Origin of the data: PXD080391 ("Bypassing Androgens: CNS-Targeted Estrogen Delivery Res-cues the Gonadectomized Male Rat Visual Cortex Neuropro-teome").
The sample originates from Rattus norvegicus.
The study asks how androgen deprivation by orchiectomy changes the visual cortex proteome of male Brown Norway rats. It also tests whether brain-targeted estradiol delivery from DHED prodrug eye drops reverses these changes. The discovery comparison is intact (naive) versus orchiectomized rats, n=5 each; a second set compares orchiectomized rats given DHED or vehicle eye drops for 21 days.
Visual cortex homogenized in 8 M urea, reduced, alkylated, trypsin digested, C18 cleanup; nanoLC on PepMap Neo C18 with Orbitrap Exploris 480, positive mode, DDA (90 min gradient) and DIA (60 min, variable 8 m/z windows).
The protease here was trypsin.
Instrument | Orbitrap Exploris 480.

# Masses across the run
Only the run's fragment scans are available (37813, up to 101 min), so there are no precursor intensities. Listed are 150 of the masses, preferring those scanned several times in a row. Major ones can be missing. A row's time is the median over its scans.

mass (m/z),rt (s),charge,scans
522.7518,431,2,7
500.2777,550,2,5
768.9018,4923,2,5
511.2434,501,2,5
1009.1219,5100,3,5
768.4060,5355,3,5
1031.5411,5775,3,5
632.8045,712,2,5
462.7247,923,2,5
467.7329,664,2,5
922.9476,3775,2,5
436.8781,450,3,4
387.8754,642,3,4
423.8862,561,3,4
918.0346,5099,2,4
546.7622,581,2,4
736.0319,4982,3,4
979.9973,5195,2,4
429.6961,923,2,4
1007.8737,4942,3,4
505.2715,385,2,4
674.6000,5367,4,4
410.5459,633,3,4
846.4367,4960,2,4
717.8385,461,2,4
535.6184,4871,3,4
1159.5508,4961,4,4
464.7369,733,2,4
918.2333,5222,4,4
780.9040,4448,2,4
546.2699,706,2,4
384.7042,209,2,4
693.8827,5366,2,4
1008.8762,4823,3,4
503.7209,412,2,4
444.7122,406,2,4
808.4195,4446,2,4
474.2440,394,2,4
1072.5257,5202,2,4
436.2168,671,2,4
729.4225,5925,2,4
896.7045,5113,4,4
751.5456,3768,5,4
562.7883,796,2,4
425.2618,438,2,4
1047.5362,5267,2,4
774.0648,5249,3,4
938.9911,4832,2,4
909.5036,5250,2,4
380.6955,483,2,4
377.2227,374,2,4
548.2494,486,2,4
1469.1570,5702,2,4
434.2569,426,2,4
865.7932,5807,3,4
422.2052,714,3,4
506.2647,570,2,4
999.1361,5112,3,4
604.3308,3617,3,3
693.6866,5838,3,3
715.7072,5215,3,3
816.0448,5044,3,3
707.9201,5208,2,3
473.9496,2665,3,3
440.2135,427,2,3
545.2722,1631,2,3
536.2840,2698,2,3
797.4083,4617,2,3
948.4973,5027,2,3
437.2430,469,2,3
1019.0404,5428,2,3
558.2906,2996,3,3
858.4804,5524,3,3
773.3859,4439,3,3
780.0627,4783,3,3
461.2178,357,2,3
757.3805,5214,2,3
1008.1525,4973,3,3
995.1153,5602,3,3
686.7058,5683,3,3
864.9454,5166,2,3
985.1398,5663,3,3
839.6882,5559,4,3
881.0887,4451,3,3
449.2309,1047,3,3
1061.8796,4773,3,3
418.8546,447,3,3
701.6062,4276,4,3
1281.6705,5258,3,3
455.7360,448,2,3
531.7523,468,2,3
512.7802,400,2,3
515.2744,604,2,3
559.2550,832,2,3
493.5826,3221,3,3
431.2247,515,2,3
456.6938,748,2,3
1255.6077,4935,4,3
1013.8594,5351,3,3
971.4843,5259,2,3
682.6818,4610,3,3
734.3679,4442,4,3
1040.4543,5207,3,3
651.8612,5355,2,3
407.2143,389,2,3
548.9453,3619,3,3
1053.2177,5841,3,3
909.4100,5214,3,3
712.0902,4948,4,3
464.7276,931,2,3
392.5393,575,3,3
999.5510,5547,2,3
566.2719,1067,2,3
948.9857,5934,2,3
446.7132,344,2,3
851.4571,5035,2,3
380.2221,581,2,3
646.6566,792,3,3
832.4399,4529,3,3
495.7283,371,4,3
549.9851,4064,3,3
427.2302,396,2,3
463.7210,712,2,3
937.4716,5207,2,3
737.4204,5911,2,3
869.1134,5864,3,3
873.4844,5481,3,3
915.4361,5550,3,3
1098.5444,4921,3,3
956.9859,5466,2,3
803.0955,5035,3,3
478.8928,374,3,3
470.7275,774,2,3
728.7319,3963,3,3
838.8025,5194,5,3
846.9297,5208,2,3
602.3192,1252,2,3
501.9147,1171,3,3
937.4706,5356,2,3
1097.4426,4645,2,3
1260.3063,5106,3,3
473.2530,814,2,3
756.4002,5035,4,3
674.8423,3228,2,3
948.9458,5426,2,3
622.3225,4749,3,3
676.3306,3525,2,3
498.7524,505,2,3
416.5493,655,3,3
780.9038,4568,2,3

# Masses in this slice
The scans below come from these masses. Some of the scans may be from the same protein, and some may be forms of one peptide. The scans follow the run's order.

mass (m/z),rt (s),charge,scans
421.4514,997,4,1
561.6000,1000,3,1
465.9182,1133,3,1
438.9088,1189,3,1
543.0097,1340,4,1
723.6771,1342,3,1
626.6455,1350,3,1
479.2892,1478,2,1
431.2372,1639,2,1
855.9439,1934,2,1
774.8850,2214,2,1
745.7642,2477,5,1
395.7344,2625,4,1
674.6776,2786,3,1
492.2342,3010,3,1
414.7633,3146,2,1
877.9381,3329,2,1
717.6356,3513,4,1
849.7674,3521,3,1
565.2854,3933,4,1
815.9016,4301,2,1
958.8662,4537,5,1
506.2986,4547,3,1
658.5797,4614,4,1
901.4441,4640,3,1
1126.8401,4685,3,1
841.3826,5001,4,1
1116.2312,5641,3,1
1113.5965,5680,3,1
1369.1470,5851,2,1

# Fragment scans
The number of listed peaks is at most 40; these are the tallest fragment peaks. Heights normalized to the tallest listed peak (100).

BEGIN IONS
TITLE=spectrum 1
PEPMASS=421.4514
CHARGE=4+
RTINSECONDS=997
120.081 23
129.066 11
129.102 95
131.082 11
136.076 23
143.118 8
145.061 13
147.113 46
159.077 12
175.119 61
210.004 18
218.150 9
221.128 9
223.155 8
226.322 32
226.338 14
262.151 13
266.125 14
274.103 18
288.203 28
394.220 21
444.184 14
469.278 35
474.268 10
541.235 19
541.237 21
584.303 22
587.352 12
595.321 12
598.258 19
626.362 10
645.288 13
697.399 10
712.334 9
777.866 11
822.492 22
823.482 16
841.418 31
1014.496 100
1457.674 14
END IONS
Peak assignments: 175.119 = y1 +R, 262.151 = y2 +S, 1014.496 = y9, 1457.674 = y13, 777.866 = y14^2+ +P, 129.066 = b2 +AG, 444.184 = int. GDRD, 541.237 = int. PGDRD
ID: AGPGDRDPPSRGEESR
Estimated probability: 90%
Competing matches: -

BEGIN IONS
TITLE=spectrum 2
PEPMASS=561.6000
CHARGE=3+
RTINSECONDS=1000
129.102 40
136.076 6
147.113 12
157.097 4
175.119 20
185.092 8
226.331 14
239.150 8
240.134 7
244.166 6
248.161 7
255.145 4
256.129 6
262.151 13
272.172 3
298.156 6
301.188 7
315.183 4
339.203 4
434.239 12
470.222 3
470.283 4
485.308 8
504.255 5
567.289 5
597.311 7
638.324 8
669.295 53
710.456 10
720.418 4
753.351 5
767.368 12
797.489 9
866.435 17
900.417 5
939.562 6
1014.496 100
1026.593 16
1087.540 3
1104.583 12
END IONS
The same neutral mass as scan 1, in a different charge state and at about the same time. Recurring here: scan 1's y1, y2 and y9.
Peak assignments: 175.119 = y1 +R, 262.151 = y2 +S, 1014.496 = y9, 669.295 = b7, 900.417 = y8-NH3
ID: AGPGDRDPPSRGEESR
Estimated probability: 60%
Competing matches: -

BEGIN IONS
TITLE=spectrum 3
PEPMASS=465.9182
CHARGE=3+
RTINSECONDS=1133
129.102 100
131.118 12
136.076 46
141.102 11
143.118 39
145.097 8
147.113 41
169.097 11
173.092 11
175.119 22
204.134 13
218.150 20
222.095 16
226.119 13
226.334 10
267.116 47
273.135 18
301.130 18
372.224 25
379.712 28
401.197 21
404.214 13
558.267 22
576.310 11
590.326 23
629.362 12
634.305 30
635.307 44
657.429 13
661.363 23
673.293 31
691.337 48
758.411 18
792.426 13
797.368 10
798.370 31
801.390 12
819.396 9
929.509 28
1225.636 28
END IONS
Peak assignments: 147.113 = y1 +K, 204.134 = y2 +G, 1225.636 = y11, 129.102 = y1-H2O, 141.102 = b3-H2O^2+, 143.118 = a2, 136.076 = immonium Y
ID: AVKRPASMYSTGK
Estimated probability: 90%
Competing matches: -

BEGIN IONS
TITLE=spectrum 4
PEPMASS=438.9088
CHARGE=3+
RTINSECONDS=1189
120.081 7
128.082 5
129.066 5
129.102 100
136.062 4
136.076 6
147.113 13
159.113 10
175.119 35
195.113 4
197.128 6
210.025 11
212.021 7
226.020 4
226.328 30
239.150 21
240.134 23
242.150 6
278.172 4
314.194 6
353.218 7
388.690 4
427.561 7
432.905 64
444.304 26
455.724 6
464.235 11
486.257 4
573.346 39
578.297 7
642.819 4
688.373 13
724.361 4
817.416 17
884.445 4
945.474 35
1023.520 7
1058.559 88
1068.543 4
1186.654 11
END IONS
Peak assignments: 175.119 = y1 +R, 444.304 = y3 +IR, 573.346 = y4 +E, 688.373 = y5 +D, 817.416 = y6 +E, 945.474 = y7 +Q, 1058.559 = y8 +L, 1186.654 = y9 +K, 314.194 = y2-NH3, 278.172 = y4-H2O^2+, 464.235 = y7-H2O^2+, 239.150 = b2-H2O, 240.134 = b2-NH3, 120.081 = b2-H2O^2+, 353.218 = b3-NH3, 724.361 = b6-H2O, 432.905 = precursor-H2O^3+, 242.150 = int. LQ
ID: QKLQEDEIRR
Estimated probability: 99%
Competing matches: -

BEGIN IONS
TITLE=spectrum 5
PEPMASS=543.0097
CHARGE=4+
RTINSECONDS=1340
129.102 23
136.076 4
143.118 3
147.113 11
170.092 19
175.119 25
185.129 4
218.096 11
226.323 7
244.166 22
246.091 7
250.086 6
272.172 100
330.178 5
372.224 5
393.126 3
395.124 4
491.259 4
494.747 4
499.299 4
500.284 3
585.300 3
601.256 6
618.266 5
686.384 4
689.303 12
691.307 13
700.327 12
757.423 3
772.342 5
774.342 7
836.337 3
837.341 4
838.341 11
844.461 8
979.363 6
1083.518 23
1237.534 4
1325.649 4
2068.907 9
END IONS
Peak assignments: 147.113 = y1 +K, 244.166 = y2 +P, 372.224 = y4 +GA, 500.284 = y5 +Q, 686.384 = y7 +SV, 757.423 = y8 +A, 844.461 = y9 +S, 491.259 = y10^2+ +H, 1325.649 = y14, 585.300 = b5, 700.327 = b6 +D, 129.102 = y1-H2O, 143.118 = a2
ID: VAREEDSGSGEAHSASVQGAPK
Estimated probability: 99%
Competing matches: -

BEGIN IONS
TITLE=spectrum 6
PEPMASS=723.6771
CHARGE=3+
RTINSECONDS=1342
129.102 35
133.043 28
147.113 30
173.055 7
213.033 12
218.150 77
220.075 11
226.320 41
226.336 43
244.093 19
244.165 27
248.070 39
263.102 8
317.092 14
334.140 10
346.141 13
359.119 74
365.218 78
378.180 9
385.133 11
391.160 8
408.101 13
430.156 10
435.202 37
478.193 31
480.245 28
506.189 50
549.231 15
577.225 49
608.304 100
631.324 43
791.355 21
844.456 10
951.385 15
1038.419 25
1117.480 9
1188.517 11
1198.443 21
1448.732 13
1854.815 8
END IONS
Same neutral mass as scan 5, in a different charge state and at about the same time. Recurring here: scan 5's y1, y2 and y9.
Peak assignments: 147.113 = y1 +K, 244.165 = y2 +P, 844.456 = y9, 1117.480 = b11, 1188.517 = b12 +A, 1854.815 = b19, 129.102 = y1-H2O
ID: VAREEDSGSGEAHSASVQGAPK
Estimated probability: 90%
Competing matches: -
Another precursor seems to contribute: SC(cam)C(cam)SC(cam)C(cam)PVGC(cam)AK [z=2] - 218.150 = y2, 248.070 = b2, 378.180 = y3, 408.101 = b3, 435.202 = y4, 631.324 = y6, 791.355 = y7, 951.385 = y8, 1038.419 = y9, 1198.443 = y10

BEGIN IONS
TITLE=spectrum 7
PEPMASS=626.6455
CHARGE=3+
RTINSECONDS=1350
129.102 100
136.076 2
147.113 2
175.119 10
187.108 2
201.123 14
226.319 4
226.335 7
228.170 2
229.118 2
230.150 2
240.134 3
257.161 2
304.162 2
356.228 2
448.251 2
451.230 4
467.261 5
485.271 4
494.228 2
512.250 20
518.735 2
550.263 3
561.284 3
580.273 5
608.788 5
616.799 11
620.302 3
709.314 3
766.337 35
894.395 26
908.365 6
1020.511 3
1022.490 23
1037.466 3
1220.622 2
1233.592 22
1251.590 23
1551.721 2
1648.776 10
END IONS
Peak assignments: 175.119 = y1 +R, 448.251 = y4 +SVS, 620.302 = y6 +GD, 1020.511 = y10, 1220.622 = y12 +SL, 1551.721 = y15 +SED, 1648.776 = y16 +P, 550.263 = y16^3+, 230.150 = b2 +TK
ID: TKPSEDSLSGQKGDSVSR
Estimated probability: 90%
Competing matches: -
Another precursor seems to contribute: EVKQGEEFER [z=2] - 229.118 = b2, 304.162 = y2, 451.230 = y3, 485.271 = b4, 580.273 = y4, 709.314 = y5, 766.337 = y6, 894.395 = y7, 1022.490 = y8

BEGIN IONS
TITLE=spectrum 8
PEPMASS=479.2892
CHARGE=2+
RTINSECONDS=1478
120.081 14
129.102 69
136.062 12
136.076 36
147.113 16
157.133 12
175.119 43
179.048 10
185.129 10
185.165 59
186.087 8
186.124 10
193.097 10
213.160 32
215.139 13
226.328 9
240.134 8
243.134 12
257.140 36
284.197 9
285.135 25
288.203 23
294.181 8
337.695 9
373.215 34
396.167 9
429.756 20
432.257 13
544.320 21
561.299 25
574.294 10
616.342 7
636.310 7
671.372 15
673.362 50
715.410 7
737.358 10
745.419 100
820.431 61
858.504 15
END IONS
Peak assignments: 175.119 = y1 +R, 432.257 = y3 +KE, 561.299 = y4 +E, 337.695 = y5^2+ +L, 745.419 = y6 +A, 373.215 = y6^2+, 858.504 = y7 +L, 429.756 = y7^2+, 213.160 = b2 +VL, 284.197 = b3 +A, 185.165 = a2, 157.133 = int. LA-CO, 185.129 = int. LA, 215.139 = int. LE-CO, 243.134 = int. LE
ID: VLALEKER
Estimated probability: 99%
Competing matches: -

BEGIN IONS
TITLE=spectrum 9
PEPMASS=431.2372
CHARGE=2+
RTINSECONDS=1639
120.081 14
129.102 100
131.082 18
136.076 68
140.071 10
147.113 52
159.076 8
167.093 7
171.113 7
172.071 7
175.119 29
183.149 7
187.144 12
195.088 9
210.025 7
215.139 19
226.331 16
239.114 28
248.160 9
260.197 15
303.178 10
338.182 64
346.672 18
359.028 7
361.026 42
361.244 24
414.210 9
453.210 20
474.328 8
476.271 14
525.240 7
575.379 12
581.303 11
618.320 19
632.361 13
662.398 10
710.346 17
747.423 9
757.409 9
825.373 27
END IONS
Peak assignments: 147.113 = y1 +K, 260.197 = y2 +I, 361.244 = y3 +T, 474.328 = y4 +I, 575.379 = y5 +T, 747.423 = y7 +GD, 172.071 = b2 +NG, 129.102 = y1-H2O
ID: NGDTITIK
Estimated probability: 99%
Competing matches: -
Another precursor seems to contribute: ITHTGQVYDEKDYR [z=4] - 175.119 = y1, 215.139 = b2, 338.182 = y2, 453.210 = y3, 581.303 = y4, 710.346 = y5, 825.373 = y6

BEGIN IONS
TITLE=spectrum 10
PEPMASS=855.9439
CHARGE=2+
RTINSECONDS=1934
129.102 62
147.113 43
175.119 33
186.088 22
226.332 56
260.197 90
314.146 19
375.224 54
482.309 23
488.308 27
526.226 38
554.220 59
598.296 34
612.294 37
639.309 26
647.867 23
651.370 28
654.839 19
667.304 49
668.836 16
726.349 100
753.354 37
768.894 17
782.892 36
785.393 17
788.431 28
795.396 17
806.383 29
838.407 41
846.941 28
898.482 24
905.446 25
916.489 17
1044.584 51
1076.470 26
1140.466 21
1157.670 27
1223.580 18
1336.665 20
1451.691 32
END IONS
Peak assignments: 147.113 = y1 +K, 260.197 = y2 +L, 375.224 = y3 +D, 488.308 = y4 +I, 651.370 = y5 +Y, 788.431 = y6 +H, 916.489 = y7 +Q, 1044.584 = y8 +K, 1157.670 = y9 +L, 647.867 = y10^2+ +H, 554.220 = b5, 667.304 = b6 +L, 795.396 = b7 +K, 1223.580 = b10 +QHY, 612.294 = b10^2+, 1336.665 = b11 +I, 668.836 = b11^2+, 1451.691 = b12 +D, 726.349 = b12^2+, 782.892 = b13^2+ +L, 129.102 = y1-H2O, 898.482 = y7-H2O, 905.446 = b8-H2O, 526.226 = a5, 639.309 = a6, 846.941 = precursor-H2O^2+
ID: ASEEHLKQHYIDLK
Estimated probability: 99%
Competing matches: -

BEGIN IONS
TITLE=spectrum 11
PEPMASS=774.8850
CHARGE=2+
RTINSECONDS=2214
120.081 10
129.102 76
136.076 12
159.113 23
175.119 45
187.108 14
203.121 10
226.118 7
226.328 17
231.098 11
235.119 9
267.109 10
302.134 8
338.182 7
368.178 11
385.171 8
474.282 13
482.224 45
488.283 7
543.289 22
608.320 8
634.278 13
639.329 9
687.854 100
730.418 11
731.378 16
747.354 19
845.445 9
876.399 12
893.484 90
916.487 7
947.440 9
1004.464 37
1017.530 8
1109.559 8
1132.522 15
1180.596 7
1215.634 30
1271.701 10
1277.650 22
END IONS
Peak assignments: 175.119 = y1 +R, 543.289 = y5, 893.484 = y9, 1109.559 = y11 +TD, 1180.596 = y12 +A, 1277.650 = y13 +P, 639.329 = y13^2+, 687.854 = y14^2+ +P, 731.378 = y15^2+ +S, 385.171 = int. PATD, 482.224 = int. PPATD
ID: SSPPATDPGPVPSSPR
Estimated probability: 99%
Competing matches: -

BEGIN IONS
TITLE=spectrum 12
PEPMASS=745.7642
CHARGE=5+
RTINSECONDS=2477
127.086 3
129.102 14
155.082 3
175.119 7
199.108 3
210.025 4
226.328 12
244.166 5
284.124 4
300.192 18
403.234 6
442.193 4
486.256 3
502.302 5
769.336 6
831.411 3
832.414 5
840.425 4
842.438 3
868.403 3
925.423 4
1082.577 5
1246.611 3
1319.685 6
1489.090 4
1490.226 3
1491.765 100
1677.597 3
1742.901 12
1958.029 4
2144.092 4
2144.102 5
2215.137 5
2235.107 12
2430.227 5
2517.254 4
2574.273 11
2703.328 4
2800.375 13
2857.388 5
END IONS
Peak assignments: 175.119 = y1 +R, 1742.901 = y14, 1958.029 = y16 +SK, 2144.092 = y18 +GE, 2215.137 = y19 +A, 2430.227 = y22 +GSA, 2517.254 = y23 +S, 2574.273 = y24 +G, 2703.328 = y25 +E, 2800.375 = y26 +P, 2857.388 = y27 +G, 769.336 = b7, 868.403 = b8 +V, 925.423 = b9 +G, 199.108 = a2, 284.124 = int. GPE, 442.193 = int. PSEQ
ID: EPTPSEQVGPEGSGSAAGESKPVLTEEERQEQTKR
Estimated probability: 90%
Competing matches: -

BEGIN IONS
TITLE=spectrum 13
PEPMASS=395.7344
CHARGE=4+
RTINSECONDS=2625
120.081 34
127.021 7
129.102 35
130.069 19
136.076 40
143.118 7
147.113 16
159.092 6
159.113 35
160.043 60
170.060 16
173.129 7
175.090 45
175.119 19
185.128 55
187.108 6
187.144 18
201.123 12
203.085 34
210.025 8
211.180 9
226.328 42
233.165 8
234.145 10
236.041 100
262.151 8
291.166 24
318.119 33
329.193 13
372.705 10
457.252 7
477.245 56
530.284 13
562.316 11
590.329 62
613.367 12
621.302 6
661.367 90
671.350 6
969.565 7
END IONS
Peak assignments: 147.113 = y1 +K, 187.108 = b2 +SV, 129.102 = y1-H2O, 159.113 = a2
ID: SVVTLDGGKLVHVQK
Estimated probability: 60%
Competing matches: -
Another precursor seems to contribute: MAIWGSK [z=2] - 203.085 = b2, 234.145 = y2, 291.166 = y3, 477.245 = y4, 590.329 = y5, 661.367 = y6

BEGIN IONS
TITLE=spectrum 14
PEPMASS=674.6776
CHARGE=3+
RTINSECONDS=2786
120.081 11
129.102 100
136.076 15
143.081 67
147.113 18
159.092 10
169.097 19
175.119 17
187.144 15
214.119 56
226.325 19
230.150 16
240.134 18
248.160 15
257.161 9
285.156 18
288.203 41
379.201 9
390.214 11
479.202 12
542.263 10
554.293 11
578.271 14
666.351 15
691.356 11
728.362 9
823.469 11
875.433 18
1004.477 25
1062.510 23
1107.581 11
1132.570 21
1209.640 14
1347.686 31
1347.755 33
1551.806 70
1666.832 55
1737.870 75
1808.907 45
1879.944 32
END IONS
Peak assignments: 175.119 = y1 +R, 479.202 = y4 +GC(cam)S, 578.271 = y5 +V, 691.356 = y6 +L, 1209.640 = y12, 1551.806 = y15 +GER, 1666.832 = y16 +D, 1737.870 = y17 +A, 1808.907 = y18 +A, 1879.944 = y19 +A, 143.081 = b2 +AA, 214.119 = b3 +A, 285.156 = b4 +A, 257.161 = a4
ID: AAAAADGERPGPGPLLVGC(cam)SR
Estimated probability: 99%
Competing matches: -
Another precursor seems to contribute: LTKEFSVYMTK [z=2] - 147.113 = y1, 248.160 = y2, 379.201 = y3, 542.263 = y4, 728.362 = y6, 875.433 = y7, 1004.477 = y8, 1132.570 = y9

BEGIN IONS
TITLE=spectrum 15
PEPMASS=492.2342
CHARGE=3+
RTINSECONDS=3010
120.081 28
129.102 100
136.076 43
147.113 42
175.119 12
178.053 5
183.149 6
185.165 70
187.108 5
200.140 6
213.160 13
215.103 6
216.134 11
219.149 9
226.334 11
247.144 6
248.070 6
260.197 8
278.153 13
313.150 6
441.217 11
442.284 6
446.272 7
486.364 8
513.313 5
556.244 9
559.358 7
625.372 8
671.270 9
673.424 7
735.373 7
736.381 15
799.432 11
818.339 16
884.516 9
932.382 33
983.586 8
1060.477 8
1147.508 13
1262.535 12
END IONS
Peak assignments: 147.113 = y1 +K, 278.153 = y2 +M, 441.217 = y3 +Y, 556.244 = y4 +D, 671.270 = y5 +D, 818.339 = y6 +F, 932.382 = y7 +N, 1060.477 = y8 +K, 1147.508 = y9 +S, 1262.535 = y10 +D, 213.160 = b2 +LV, 129.102 = y1-H2O, 185.165 = a2, 187.108 = int. VD-CO, 215.103 = int. VD, 216.134 = int. SK, 120.081 = immonium F, 136.076 = immonium Y
ID: LVDSKNFDDYMK
Estimated probability: 99%
Competing matches: -

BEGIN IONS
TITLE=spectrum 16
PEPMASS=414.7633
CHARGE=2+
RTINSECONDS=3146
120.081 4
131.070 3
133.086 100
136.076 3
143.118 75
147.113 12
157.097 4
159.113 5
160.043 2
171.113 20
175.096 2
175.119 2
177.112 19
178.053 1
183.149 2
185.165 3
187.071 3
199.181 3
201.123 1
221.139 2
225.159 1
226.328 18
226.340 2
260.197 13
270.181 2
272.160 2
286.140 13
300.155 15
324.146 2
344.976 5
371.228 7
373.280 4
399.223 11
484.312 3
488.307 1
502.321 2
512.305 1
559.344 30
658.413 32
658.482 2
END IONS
Peak assignments: 147.113 = y1 +K, 260.197 = y2 +I, 373.280 = y3 +I, 502.321 = y4 +E, 559.344 = y5 +G, 658.413 = y6 +V, 171.113 = b2 +GL, 270.181 = b3 +V, 484.312 = y4-H2O, 143.118 = a2, 157.097 = int. VG, 187.071 = int. GE, 286.140 = int. VGE, 300.155 = int. GEI, 399.223 = int. LVGE
ID: GLVGEIIK
Estimated probability: 98%
Competing matches: -

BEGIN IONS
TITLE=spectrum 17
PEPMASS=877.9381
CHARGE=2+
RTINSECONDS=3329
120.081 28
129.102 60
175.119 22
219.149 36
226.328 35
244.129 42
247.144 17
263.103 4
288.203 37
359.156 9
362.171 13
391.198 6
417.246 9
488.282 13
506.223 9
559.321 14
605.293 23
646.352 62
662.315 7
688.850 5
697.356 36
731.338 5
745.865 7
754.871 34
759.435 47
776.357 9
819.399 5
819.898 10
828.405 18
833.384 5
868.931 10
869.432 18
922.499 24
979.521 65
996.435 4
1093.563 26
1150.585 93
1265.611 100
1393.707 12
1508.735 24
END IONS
Peak assignments: 175.119 = y1 +R, 288.203 = y2 +L, 417.246 = y3 +E, 488.282 = y4 +A, 559.321 = y5 +A, 646.352 = y6 +S, 759.435 = y7 +I, 922.499 = y8 +Y, 979.521 = y9 +G, 1093.563 = y10 +N, 1150.585 = y11 +G, 1265.611 = y12 +D, 1393.707 = y13 +K, 697.356 = y13^2+, 1508.735 = y14 +D, 754.871 = y14^2+, 828.405 = y15^2+ +F, 247.144 = b2 +VF, 362.171 = b3 +D, 605.293 = b5 +KD, 662.315 = b6 +G, 776.357 = b7 +N, 833.384 = b8 +G, 996.435 = b9 +Y, 688.850 = y13-NH3^2+, 745.865 = y14-H2O^2+, 819.399 = y15-H2O^2+, 819.898 = y15-NH3^2+, 219.149 = a2, 868.931 = precursor-H2O^2+, 869.432 = precursor-NH3^2+, 244.129 = int. DK, 263.103 = int. FD, 359.156 = int. DKD, 391.198 = int. FDK, 506.223 = int. FDKD, 120.081 = immonium F
ID: VFDKDGNGYISAAELR
Estimated probability: 99%
Competing matches: -

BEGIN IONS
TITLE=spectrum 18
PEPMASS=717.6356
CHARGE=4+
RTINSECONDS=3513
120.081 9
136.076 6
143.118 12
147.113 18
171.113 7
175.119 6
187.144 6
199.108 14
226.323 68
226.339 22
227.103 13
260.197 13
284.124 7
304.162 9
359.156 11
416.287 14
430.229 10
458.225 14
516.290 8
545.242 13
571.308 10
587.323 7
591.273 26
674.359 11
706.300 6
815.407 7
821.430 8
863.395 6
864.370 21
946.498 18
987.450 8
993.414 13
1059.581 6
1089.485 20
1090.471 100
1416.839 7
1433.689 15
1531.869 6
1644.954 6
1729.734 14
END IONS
Relative to scan 10, the neutral mass is about 1156.64 Da heavier. Shared peaks include that scan's y1. Shifted by that mass: scan 10's y2 to 1416.839 (y12 here), y3 to 1531.869 (y13 here), y4 to 1644.954 (y14 here).
Peak assignments: 147.113 = y1 +K, 416.287 = y4 +GLV, 1416.839 = y12, 1531.869 = y13 +D, 1644.954 = y14 +I, 1433.689 = b12-H2O, 120.081 = immonium F, 136.076 = immonium Y
ID: ASEEHLKQHYIDLKDRPFFPGLVK
Estimated probability: 60%
Competing matches: -

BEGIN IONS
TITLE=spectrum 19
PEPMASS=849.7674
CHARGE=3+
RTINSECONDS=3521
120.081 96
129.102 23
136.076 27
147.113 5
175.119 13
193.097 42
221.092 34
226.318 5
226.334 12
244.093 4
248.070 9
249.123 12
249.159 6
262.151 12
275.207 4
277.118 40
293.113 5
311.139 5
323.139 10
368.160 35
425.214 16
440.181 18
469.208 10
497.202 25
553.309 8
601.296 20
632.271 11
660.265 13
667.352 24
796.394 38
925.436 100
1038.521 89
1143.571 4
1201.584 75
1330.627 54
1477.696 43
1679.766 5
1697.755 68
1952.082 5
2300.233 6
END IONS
Peak assignments: 147.113 = y1 +K, 275.207 = y2 +K, 1952.082 = y18, 2300.233 = y21 +SNF, 248.070 = b2 +SC(cam), 129.102 = y1-H2O, 120.081 = immonium F
ID: SC(cam)SNFTAQALNHGTETEVLLVKK
Estimated probability: 60%
Competing matches: -
Another precursor seems to contribute: GYFEYIEENKYSR [z=2] - 175.119 = y1, 221.092 = b2, 262.151 = y2, 368.160 = b3, 425.214 = y3, 497.202 = b4, 553.309 = y4, 660.265 = b5, 667.352 = y5, 796.394 = y6, 925.436 = y7, 1038.521 = y8, 1201.584 = y9, 1330.627 = y10, 1477.696 = y11

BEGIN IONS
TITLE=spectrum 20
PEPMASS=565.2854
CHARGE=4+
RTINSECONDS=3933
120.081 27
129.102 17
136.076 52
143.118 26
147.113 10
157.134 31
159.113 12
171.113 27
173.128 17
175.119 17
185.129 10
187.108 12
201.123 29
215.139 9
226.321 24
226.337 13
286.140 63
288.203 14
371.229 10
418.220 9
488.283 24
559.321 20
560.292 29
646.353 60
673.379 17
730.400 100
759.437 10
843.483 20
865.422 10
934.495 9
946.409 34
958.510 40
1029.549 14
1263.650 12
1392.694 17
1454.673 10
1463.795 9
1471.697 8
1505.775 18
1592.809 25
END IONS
Relative to scan 17, the neutral mass is about 503.25 Da heavier. Recurring here: that scan's y1, y2, y4, y5, y6 and y7. Moved by the same mass: that scan's b3 to 865.422 (b7 here).
Peak assignments: 175.119 = y1 +R, 288.203 = y2 +L, 488.283 = y4 +AE, 559.321 = y5 +A, 646.353 = y6 +S, 759.437 = y7 +I, 865.422 = b7, 120.081 = immonium F, 136.076 = immonium Y
ID: EAFRVFDKDGNGYISAAELR
Estimated probability: 90%
Competing matches: -
Another precursor seems to contribute: VADIGLAAWGR [z=2] - 171.113 = b2, 286.140 = b3, 418.220 = y3, 560.292 = y5, 673.379 = y6, 730.400 = y7, 843.483 = y8, 958.510 = y9, 1029.549 = y10

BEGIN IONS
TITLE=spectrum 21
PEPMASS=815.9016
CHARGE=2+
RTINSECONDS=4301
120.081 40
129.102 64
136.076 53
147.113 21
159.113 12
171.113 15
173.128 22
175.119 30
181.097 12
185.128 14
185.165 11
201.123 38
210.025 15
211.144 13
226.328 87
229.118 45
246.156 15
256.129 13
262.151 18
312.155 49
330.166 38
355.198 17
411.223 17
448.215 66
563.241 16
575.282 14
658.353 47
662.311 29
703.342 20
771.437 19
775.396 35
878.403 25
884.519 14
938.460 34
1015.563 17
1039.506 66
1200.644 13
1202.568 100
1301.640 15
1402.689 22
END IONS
Peak assignments: 175.119 = y1 +R, 262.151 = y2 +S, 448.215 = y4 +GE, 563.241 = y5 +D, 662.311 = y6 +V, 775.396 = y7 +L, 938.460 = y8 +Y, 1039.506 = y9 +T, 1202.568 = y10 +Y, 1301.640 = y11 +V, 1402.689 = y12 +T, 229.118 = b2 +VE, 330.166 = b3 +T, 312.155 = b3-H2O, 411.223 = b4-H2O, 201.123 = a2, 136.076 = immonium Y
ID: VETVYTYLVDGESR
Estimated probability: 99%
Competing matches: -

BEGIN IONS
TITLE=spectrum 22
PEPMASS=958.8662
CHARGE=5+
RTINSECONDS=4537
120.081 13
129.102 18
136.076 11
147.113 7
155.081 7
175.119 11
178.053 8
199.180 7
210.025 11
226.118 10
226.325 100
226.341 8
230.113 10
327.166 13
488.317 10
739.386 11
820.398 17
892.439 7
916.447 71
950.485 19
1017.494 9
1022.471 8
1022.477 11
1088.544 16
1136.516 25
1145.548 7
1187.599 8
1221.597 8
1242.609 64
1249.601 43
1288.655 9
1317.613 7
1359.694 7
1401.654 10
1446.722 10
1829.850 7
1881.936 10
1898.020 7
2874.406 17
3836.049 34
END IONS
Peak assignments: 175.119 = y1 +R, 950.485 = b8, 820.398 = b14^2+, 1221.597 = y20-NH3^2+, 1249.601 = b22-H2O^2+, 120.081 = immonium F, 136.076 = immonium Y
ID: SIISEYEKGLQFDESC(cam)LNSMLAEWEANPLIC(cam)PVC(cam)IKYNLR
Estimated probability: 35%
Competing matches: -

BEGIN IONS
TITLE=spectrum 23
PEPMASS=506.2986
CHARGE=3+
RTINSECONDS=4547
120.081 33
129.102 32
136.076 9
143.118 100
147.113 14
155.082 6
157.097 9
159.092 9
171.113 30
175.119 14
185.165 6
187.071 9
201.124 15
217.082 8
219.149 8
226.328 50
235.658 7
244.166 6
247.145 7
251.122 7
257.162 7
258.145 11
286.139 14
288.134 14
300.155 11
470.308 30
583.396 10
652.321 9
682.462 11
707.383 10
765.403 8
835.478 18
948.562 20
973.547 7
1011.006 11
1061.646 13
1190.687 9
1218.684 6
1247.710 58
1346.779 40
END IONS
Relative to scan 16, the neutral mass is about 688.36 Da heavier. Recurring here: that scan's b2 and y1. Moved by the same mass: scan 16's y2 to 948.562 (y7 here), y3 to 1061.646 (y8 here), y4 to 1190.687 (y9 here), y5 to 1247.710 (y10 here), y6 to 1346.779 (y11 here).
Peak assignments: 147.113 = y1 +K, 707.383 = y5, 835.478 = y6 +K, 948.562 = y7 +I, 1061.646 = y8 +I, 1190.687 = y9 +E, 1247.710 = y10 +G, 1346.779 = y11 +V, 171.113 = b2 +GL, 129.102 = y1-H2O, 257.162 = y2-H2O, 258.145 = y2-NH3, 143.118 = a2, 157.097 = int. VG, 187.071 = int. GE, 286.139 = int. VGE, 300.155 = int. GEI, 120.081 = immonium F
ID: GLVGEIIKRFEQK
Estimated probability: 99%
Competing matches: -

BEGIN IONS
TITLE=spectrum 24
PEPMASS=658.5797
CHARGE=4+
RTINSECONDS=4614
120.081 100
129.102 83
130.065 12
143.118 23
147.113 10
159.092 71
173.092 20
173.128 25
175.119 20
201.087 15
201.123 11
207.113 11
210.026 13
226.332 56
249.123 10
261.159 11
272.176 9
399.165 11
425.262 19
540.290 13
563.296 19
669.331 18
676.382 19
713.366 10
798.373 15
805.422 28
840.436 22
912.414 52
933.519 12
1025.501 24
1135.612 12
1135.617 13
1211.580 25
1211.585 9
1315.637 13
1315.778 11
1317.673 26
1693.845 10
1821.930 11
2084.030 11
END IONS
Peak assignments: 175.119 = y1 +R, 563.296 = y5, 676.382 = y6 +L, 805.422 = y7 +E, 933.519 = y8 +K, 1135.612 = y10 +TT, 1693.845 = y16, 1821.930 = y17 +K, 2084.030 = y19 +FD, 201.087 = b2 +EA, 173.092 = a2, 120.081 = immonium F
ID: EAFSLFDKDGDGTITTKELGTVMR
Estimated probability: 90%
Competing matches: -

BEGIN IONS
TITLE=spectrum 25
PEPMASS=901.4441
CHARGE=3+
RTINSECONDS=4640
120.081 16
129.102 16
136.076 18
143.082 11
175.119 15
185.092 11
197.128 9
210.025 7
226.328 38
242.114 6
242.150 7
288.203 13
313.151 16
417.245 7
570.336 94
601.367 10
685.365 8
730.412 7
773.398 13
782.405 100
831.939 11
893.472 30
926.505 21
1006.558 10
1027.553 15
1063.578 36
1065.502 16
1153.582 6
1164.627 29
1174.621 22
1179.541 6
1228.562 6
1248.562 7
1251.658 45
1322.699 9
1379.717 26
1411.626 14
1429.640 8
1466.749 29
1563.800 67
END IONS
Peak assignments: 175.119 = y1 +R, 570.336 = y5, 685.365 = y6 +D, 926.505 = y9 +GAL, 1027.553 = y10 +T, 1174.621 = y11 +F, 1065.502 = b9, 1228.562 = b10 +Y, 1429.640 = b12 +NS, 1411.626 = b12-H2O, 242.150 = int. GAL, 120.081 = immonium F, 136.076 = immonium Y
ID: YPAPEHLQEYNSVFTGALDPGLQR
Estimated probability: 90%
Competing matches: -

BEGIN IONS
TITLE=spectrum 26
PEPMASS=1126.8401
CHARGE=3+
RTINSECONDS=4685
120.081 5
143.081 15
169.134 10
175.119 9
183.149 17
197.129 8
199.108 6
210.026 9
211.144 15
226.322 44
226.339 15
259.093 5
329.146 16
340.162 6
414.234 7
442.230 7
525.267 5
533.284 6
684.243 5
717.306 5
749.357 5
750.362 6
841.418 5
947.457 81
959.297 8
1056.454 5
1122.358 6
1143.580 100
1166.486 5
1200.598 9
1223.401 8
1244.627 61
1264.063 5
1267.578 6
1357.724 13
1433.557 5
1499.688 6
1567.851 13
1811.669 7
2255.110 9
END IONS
Peak assignments: 175.119 = y1 +R, 533.284 = y4 +NPF, 749.357 = y6 +SE, 947.457 = y8 +PT, 1143.580 = y10 +PV, 1244.627 = y11 +T, 1357.724 = y12 +I, 1567.851 = y14 +PL, 143.081 = b2 +AA, 329.146 = b4 +AD, 442.230 = b5 +L, 1811.669 = b16, 525.267 = b6-CH4SO, 414.234 = a5, 169.134 = int. PV-CO, 183.149 = int. PL-CO, 197.129 = int. PV, 199.108 = int. TP, 211.144 = int. PL, 120.081 = immonium F
ID: AAADLM(ox)TYC(cam)DAHAC(cam)EDPLITPVPTSENPFR
Estimated probability: 90%
Competing matches: -

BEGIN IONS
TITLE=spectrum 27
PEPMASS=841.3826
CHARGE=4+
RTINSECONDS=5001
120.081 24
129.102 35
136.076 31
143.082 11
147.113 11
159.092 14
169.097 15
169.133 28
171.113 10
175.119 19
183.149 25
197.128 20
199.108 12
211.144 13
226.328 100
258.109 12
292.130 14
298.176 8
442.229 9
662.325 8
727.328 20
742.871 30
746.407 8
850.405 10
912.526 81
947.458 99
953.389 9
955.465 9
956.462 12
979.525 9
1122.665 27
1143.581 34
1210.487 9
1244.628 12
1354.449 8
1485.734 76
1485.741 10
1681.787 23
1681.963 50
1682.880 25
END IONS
Relative to scan 26, the neutral mass is about 16.00 Da lighter. Shared peaks include scan 26's b2, b5, y1, y8, y10 and y11.
Peak assignments: 175.119 = y1 +R, 662.325 = y5, 850.405 = y7 +TS, 947.458 = y8 +P, 1143.581 = y10 +PV, 1244.628 = y11 +T, 1682.880 = y15, 143.082 = b2 +AA, 442.229 = b5 +ADL, 258.109 = int. AAD, 298.176 = int. TPV, 120.081 = immonium F, 136.076 = immonium Y
ID: AAADLMTYC(cam)DAHAC(cam)EDPLITPVPTSENPFR
Estimated probability: 90%
Competing matches: -

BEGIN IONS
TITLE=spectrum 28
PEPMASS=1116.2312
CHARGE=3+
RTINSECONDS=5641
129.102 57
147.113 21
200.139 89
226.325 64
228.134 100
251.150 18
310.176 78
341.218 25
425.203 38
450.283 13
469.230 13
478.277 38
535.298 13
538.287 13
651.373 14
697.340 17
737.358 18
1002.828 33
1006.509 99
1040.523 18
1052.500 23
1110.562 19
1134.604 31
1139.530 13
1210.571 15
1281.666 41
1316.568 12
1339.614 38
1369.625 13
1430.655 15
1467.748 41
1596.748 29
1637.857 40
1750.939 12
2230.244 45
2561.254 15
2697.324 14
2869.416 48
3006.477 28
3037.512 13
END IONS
Peak assignments: 147.113 = y1 +K, 310.176 = y2 +Y, 425.203 = y3 +D, 538.287 = y4 +I, 651.373 = y5 +L, 1006.509 = y8 +PEE, 1134.604 = y9 +K, 1281.666 = y10 +F, 1467.748 = y11 +W, 1637.857 = y13 +GL, 1750.939 = y14 +I, 2869.416 = y25, 3006.477 = y26 +H, 1002.828 = y26^3+, 1040.523 = y27^3+ +I, 228.134 = b2 +NI, 341.218 = b3 +I, 478.277 = b4 +H, 535.298 = b5 +G, 737.358 = b7 +SD, 1052.500 = b10 +SVE, 1139.530 = b11 +S, 1210.571 = b12 +A, 1339.614 = b13 +E, 1596.748 = b15 +KE, 3037.512 = b27, 129.102 = y1-H2O, 200.139 = a2, 450.283 = a4, 1110.562 = precursor-NH3^3+, 251.150 = int. IH, 469.230 = int. PEEL, 697.340 = int. PEELID
ID: NIIHGSDSVESAEKEIGLWFKPEELIDYK
Estimated probability: 99%
Competing matches: -

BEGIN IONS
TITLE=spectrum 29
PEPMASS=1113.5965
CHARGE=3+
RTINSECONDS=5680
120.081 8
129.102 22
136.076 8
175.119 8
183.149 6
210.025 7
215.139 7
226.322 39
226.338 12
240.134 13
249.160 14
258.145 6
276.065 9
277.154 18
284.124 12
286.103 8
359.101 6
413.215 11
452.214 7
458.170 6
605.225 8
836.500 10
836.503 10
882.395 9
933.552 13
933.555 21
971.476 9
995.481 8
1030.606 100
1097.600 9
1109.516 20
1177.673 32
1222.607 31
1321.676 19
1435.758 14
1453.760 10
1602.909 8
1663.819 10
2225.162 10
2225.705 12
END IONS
Peak assignments: 175.119 = y1 +R, 836.500 = y8, 933.552 = y9 +P, 1030.606 = y10 +P, 1177.673 = y11 +F, 1602.909 = y16, 1453.760 = b17, 1435.758 = b17-H2O, 240.134 = int. PAA, 258.145 = int. ASV, 284.124 = int. PGE, 452.214 = int. PGEPA, 120.081 = immonium F
ID: SLSALQGAGGSAGPSVLPGEPAASVFPPPPGPLLSR
Estimated probability: 60%
Competing matches: -

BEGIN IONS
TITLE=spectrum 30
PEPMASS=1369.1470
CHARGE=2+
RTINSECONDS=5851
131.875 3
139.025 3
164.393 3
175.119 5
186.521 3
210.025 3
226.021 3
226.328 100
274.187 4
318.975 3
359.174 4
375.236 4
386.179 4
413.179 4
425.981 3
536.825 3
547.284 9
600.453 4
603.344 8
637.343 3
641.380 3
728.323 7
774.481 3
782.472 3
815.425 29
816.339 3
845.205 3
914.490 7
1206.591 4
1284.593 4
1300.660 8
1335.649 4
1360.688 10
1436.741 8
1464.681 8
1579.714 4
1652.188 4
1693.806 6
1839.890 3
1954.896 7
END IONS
Peak assignments: 175.119 = y1 +R, 375.236 = y3 +VT, 603.344 = y5 +LD, 815.425 = y7 +PD, 914.490 = y8 +V, 1206.591 = y10 +YE, 1335.649 = y11 +E, 1464.681 = y12 +E, 1579.714 = y13 +D, 1839.890 = y15 +FL, 1954.896 = y16 +D, 413.179 = int. PSNN
ID: GLPSNNSLDFLDEEYEVPDLDVTR
Estimated probability: 90%
Competing matches: -

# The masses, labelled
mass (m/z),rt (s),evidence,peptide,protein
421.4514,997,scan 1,AGPGDRDPPSRGEESR,Fxr2
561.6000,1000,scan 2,AGPGDRDPPSRGEESR (uncertain),"Fxr2, if the peptide is right"
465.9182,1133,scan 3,AVKRPASMYSTGK,Trim2
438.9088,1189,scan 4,QKLQEDEIRR,Ubxn1
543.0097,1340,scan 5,VAREEDSGSGEAHSASVQGAPK,Washc1
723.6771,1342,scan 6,VAREEDSGSGEAHSASVQGAPK,Washc1
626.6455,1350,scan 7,TKPSEDSLSGQKGDSVSR,Fxr2
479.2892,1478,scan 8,VLALEKER,Nptxr
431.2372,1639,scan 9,NGDTITIK,Fabp3
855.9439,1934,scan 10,ASEEHLKQHYIDLK,Nme2
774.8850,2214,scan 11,SSPPATDPGPVPSSPR,Ubxn1
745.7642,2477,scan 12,EPTPSEQVGPEGSGSAAGESKPVLTEEERQEQTKR,Ubxn1
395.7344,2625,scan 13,SVVTLDGGKLVHVQK (uncertain),"Fabp3, if the peptide is right"
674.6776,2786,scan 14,AAAAADGERPGPGPLLVGC(cam)SR,Fxr2
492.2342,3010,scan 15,LVDSKNFDDYMK,Fabp3
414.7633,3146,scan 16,GLVGEIIK,Nme2 (or a close relative)
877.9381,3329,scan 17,VFDKDGNGYISAAELR,Calm1
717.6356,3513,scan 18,ASEEHLKQHYIDLKDRPFFPGLVK (uncertain),"Nme2, if the peptide is right"
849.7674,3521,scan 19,SC(cam)SNFTAQALNHGTETEVLLVKK (uncertain),"Trim2, if the peptide is right"
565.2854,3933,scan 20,EAFRVFDKDGNGYISAAELR,Calm1
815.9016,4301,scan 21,VETVYTYLVDGESR,Pde2a
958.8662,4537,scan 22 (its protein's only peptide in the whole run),SIISEYEKGLQFDESC(cam)LNSMLAEWEANPLIC(cam)PVC(cam)IKYNLR (only a guess),"Rpain, if the peptide is right (rests on one peptide)"
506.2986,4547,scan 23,GLVGEIIKRFEQK,Nme2 (or a close relative)
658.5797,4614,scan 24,EAFSLFDKDGDGTITTKELGTVMR,Calm1
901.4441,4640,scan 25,YPAPEHLQEYNSVFTGALDPGLQR,Washc1
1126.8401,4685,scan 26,AAADLM(ox)TYC(cam)DAHAC(cam)EDPLITPVPTSENPFR,Gng3
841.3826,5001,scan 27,AAADLMTYC(cam)DAHAC(cam)EDPLITPVPTSENPFR,Gng3
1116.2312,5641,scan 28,NIIHGSDSVESAEKEIGLWFKPEELIDYK,Nme2
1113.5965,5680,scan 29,SLSALQGAGGSAGPSVLPGEPAASVFPPPPGPLLSR (uncertain),"Nptxr, if the peptide is right"
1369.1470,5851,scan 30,GLPSNNSLDFLDEEYEVPDLDVTR,Pde2a

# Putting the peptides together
- Scans 1, 7 and 14: 3 peptides of FMR1 autosomal homolog 2 (Fxr2, A0A8J8YNR6). These scans cover residues 6-26, 542-557 and 707-724 of its 749 residues. Scan 2 may belong here too.
- Scans 4, 11 and 12: 3 peptides of UBX domain-containing protein 1 (Ubxn1, Q499N6). These scans cover residues 63-97, 136-145 and 187-202 of its 297 residues.
- Scans 5, 6 and 25: 2 peptides of WASH complex subunit 1 (Washc1, B2RYF7). These scans cover residues 94-117 and 340-361 of its 475 residues.
- Scans 9 and 15: 2 peptides of Fatty acid-binding protein, heart (Fabp3, P07483). These scans cover residues 11-22 and 46-53 of its 133 residues. Scan 13 may belong here too.
- Scans 10, 16, 23 and 28: 4 peptides of Nucleoside diphosphate kinase B (Nme2, P19804). These scans cover residues 19-31, 43-56 and 115-143 of its 152 residues. 2 of the peptides could also come from a close relative. Scan 18 may belong here too.
- Scans 17, 20 and 24: 3 peptides of Calmodulin-1 (Calm1, P0DP29). These scans cover residues 15-38 and 88-107 of its 149 residues.
- Scans 21 and 30: 2 peptides of cGMP-dependent 3',5'-cyclic phosphodiesterase (Pde2a, Q01062). These scans cover residues 69-82 and 894-917 of its 928 residues.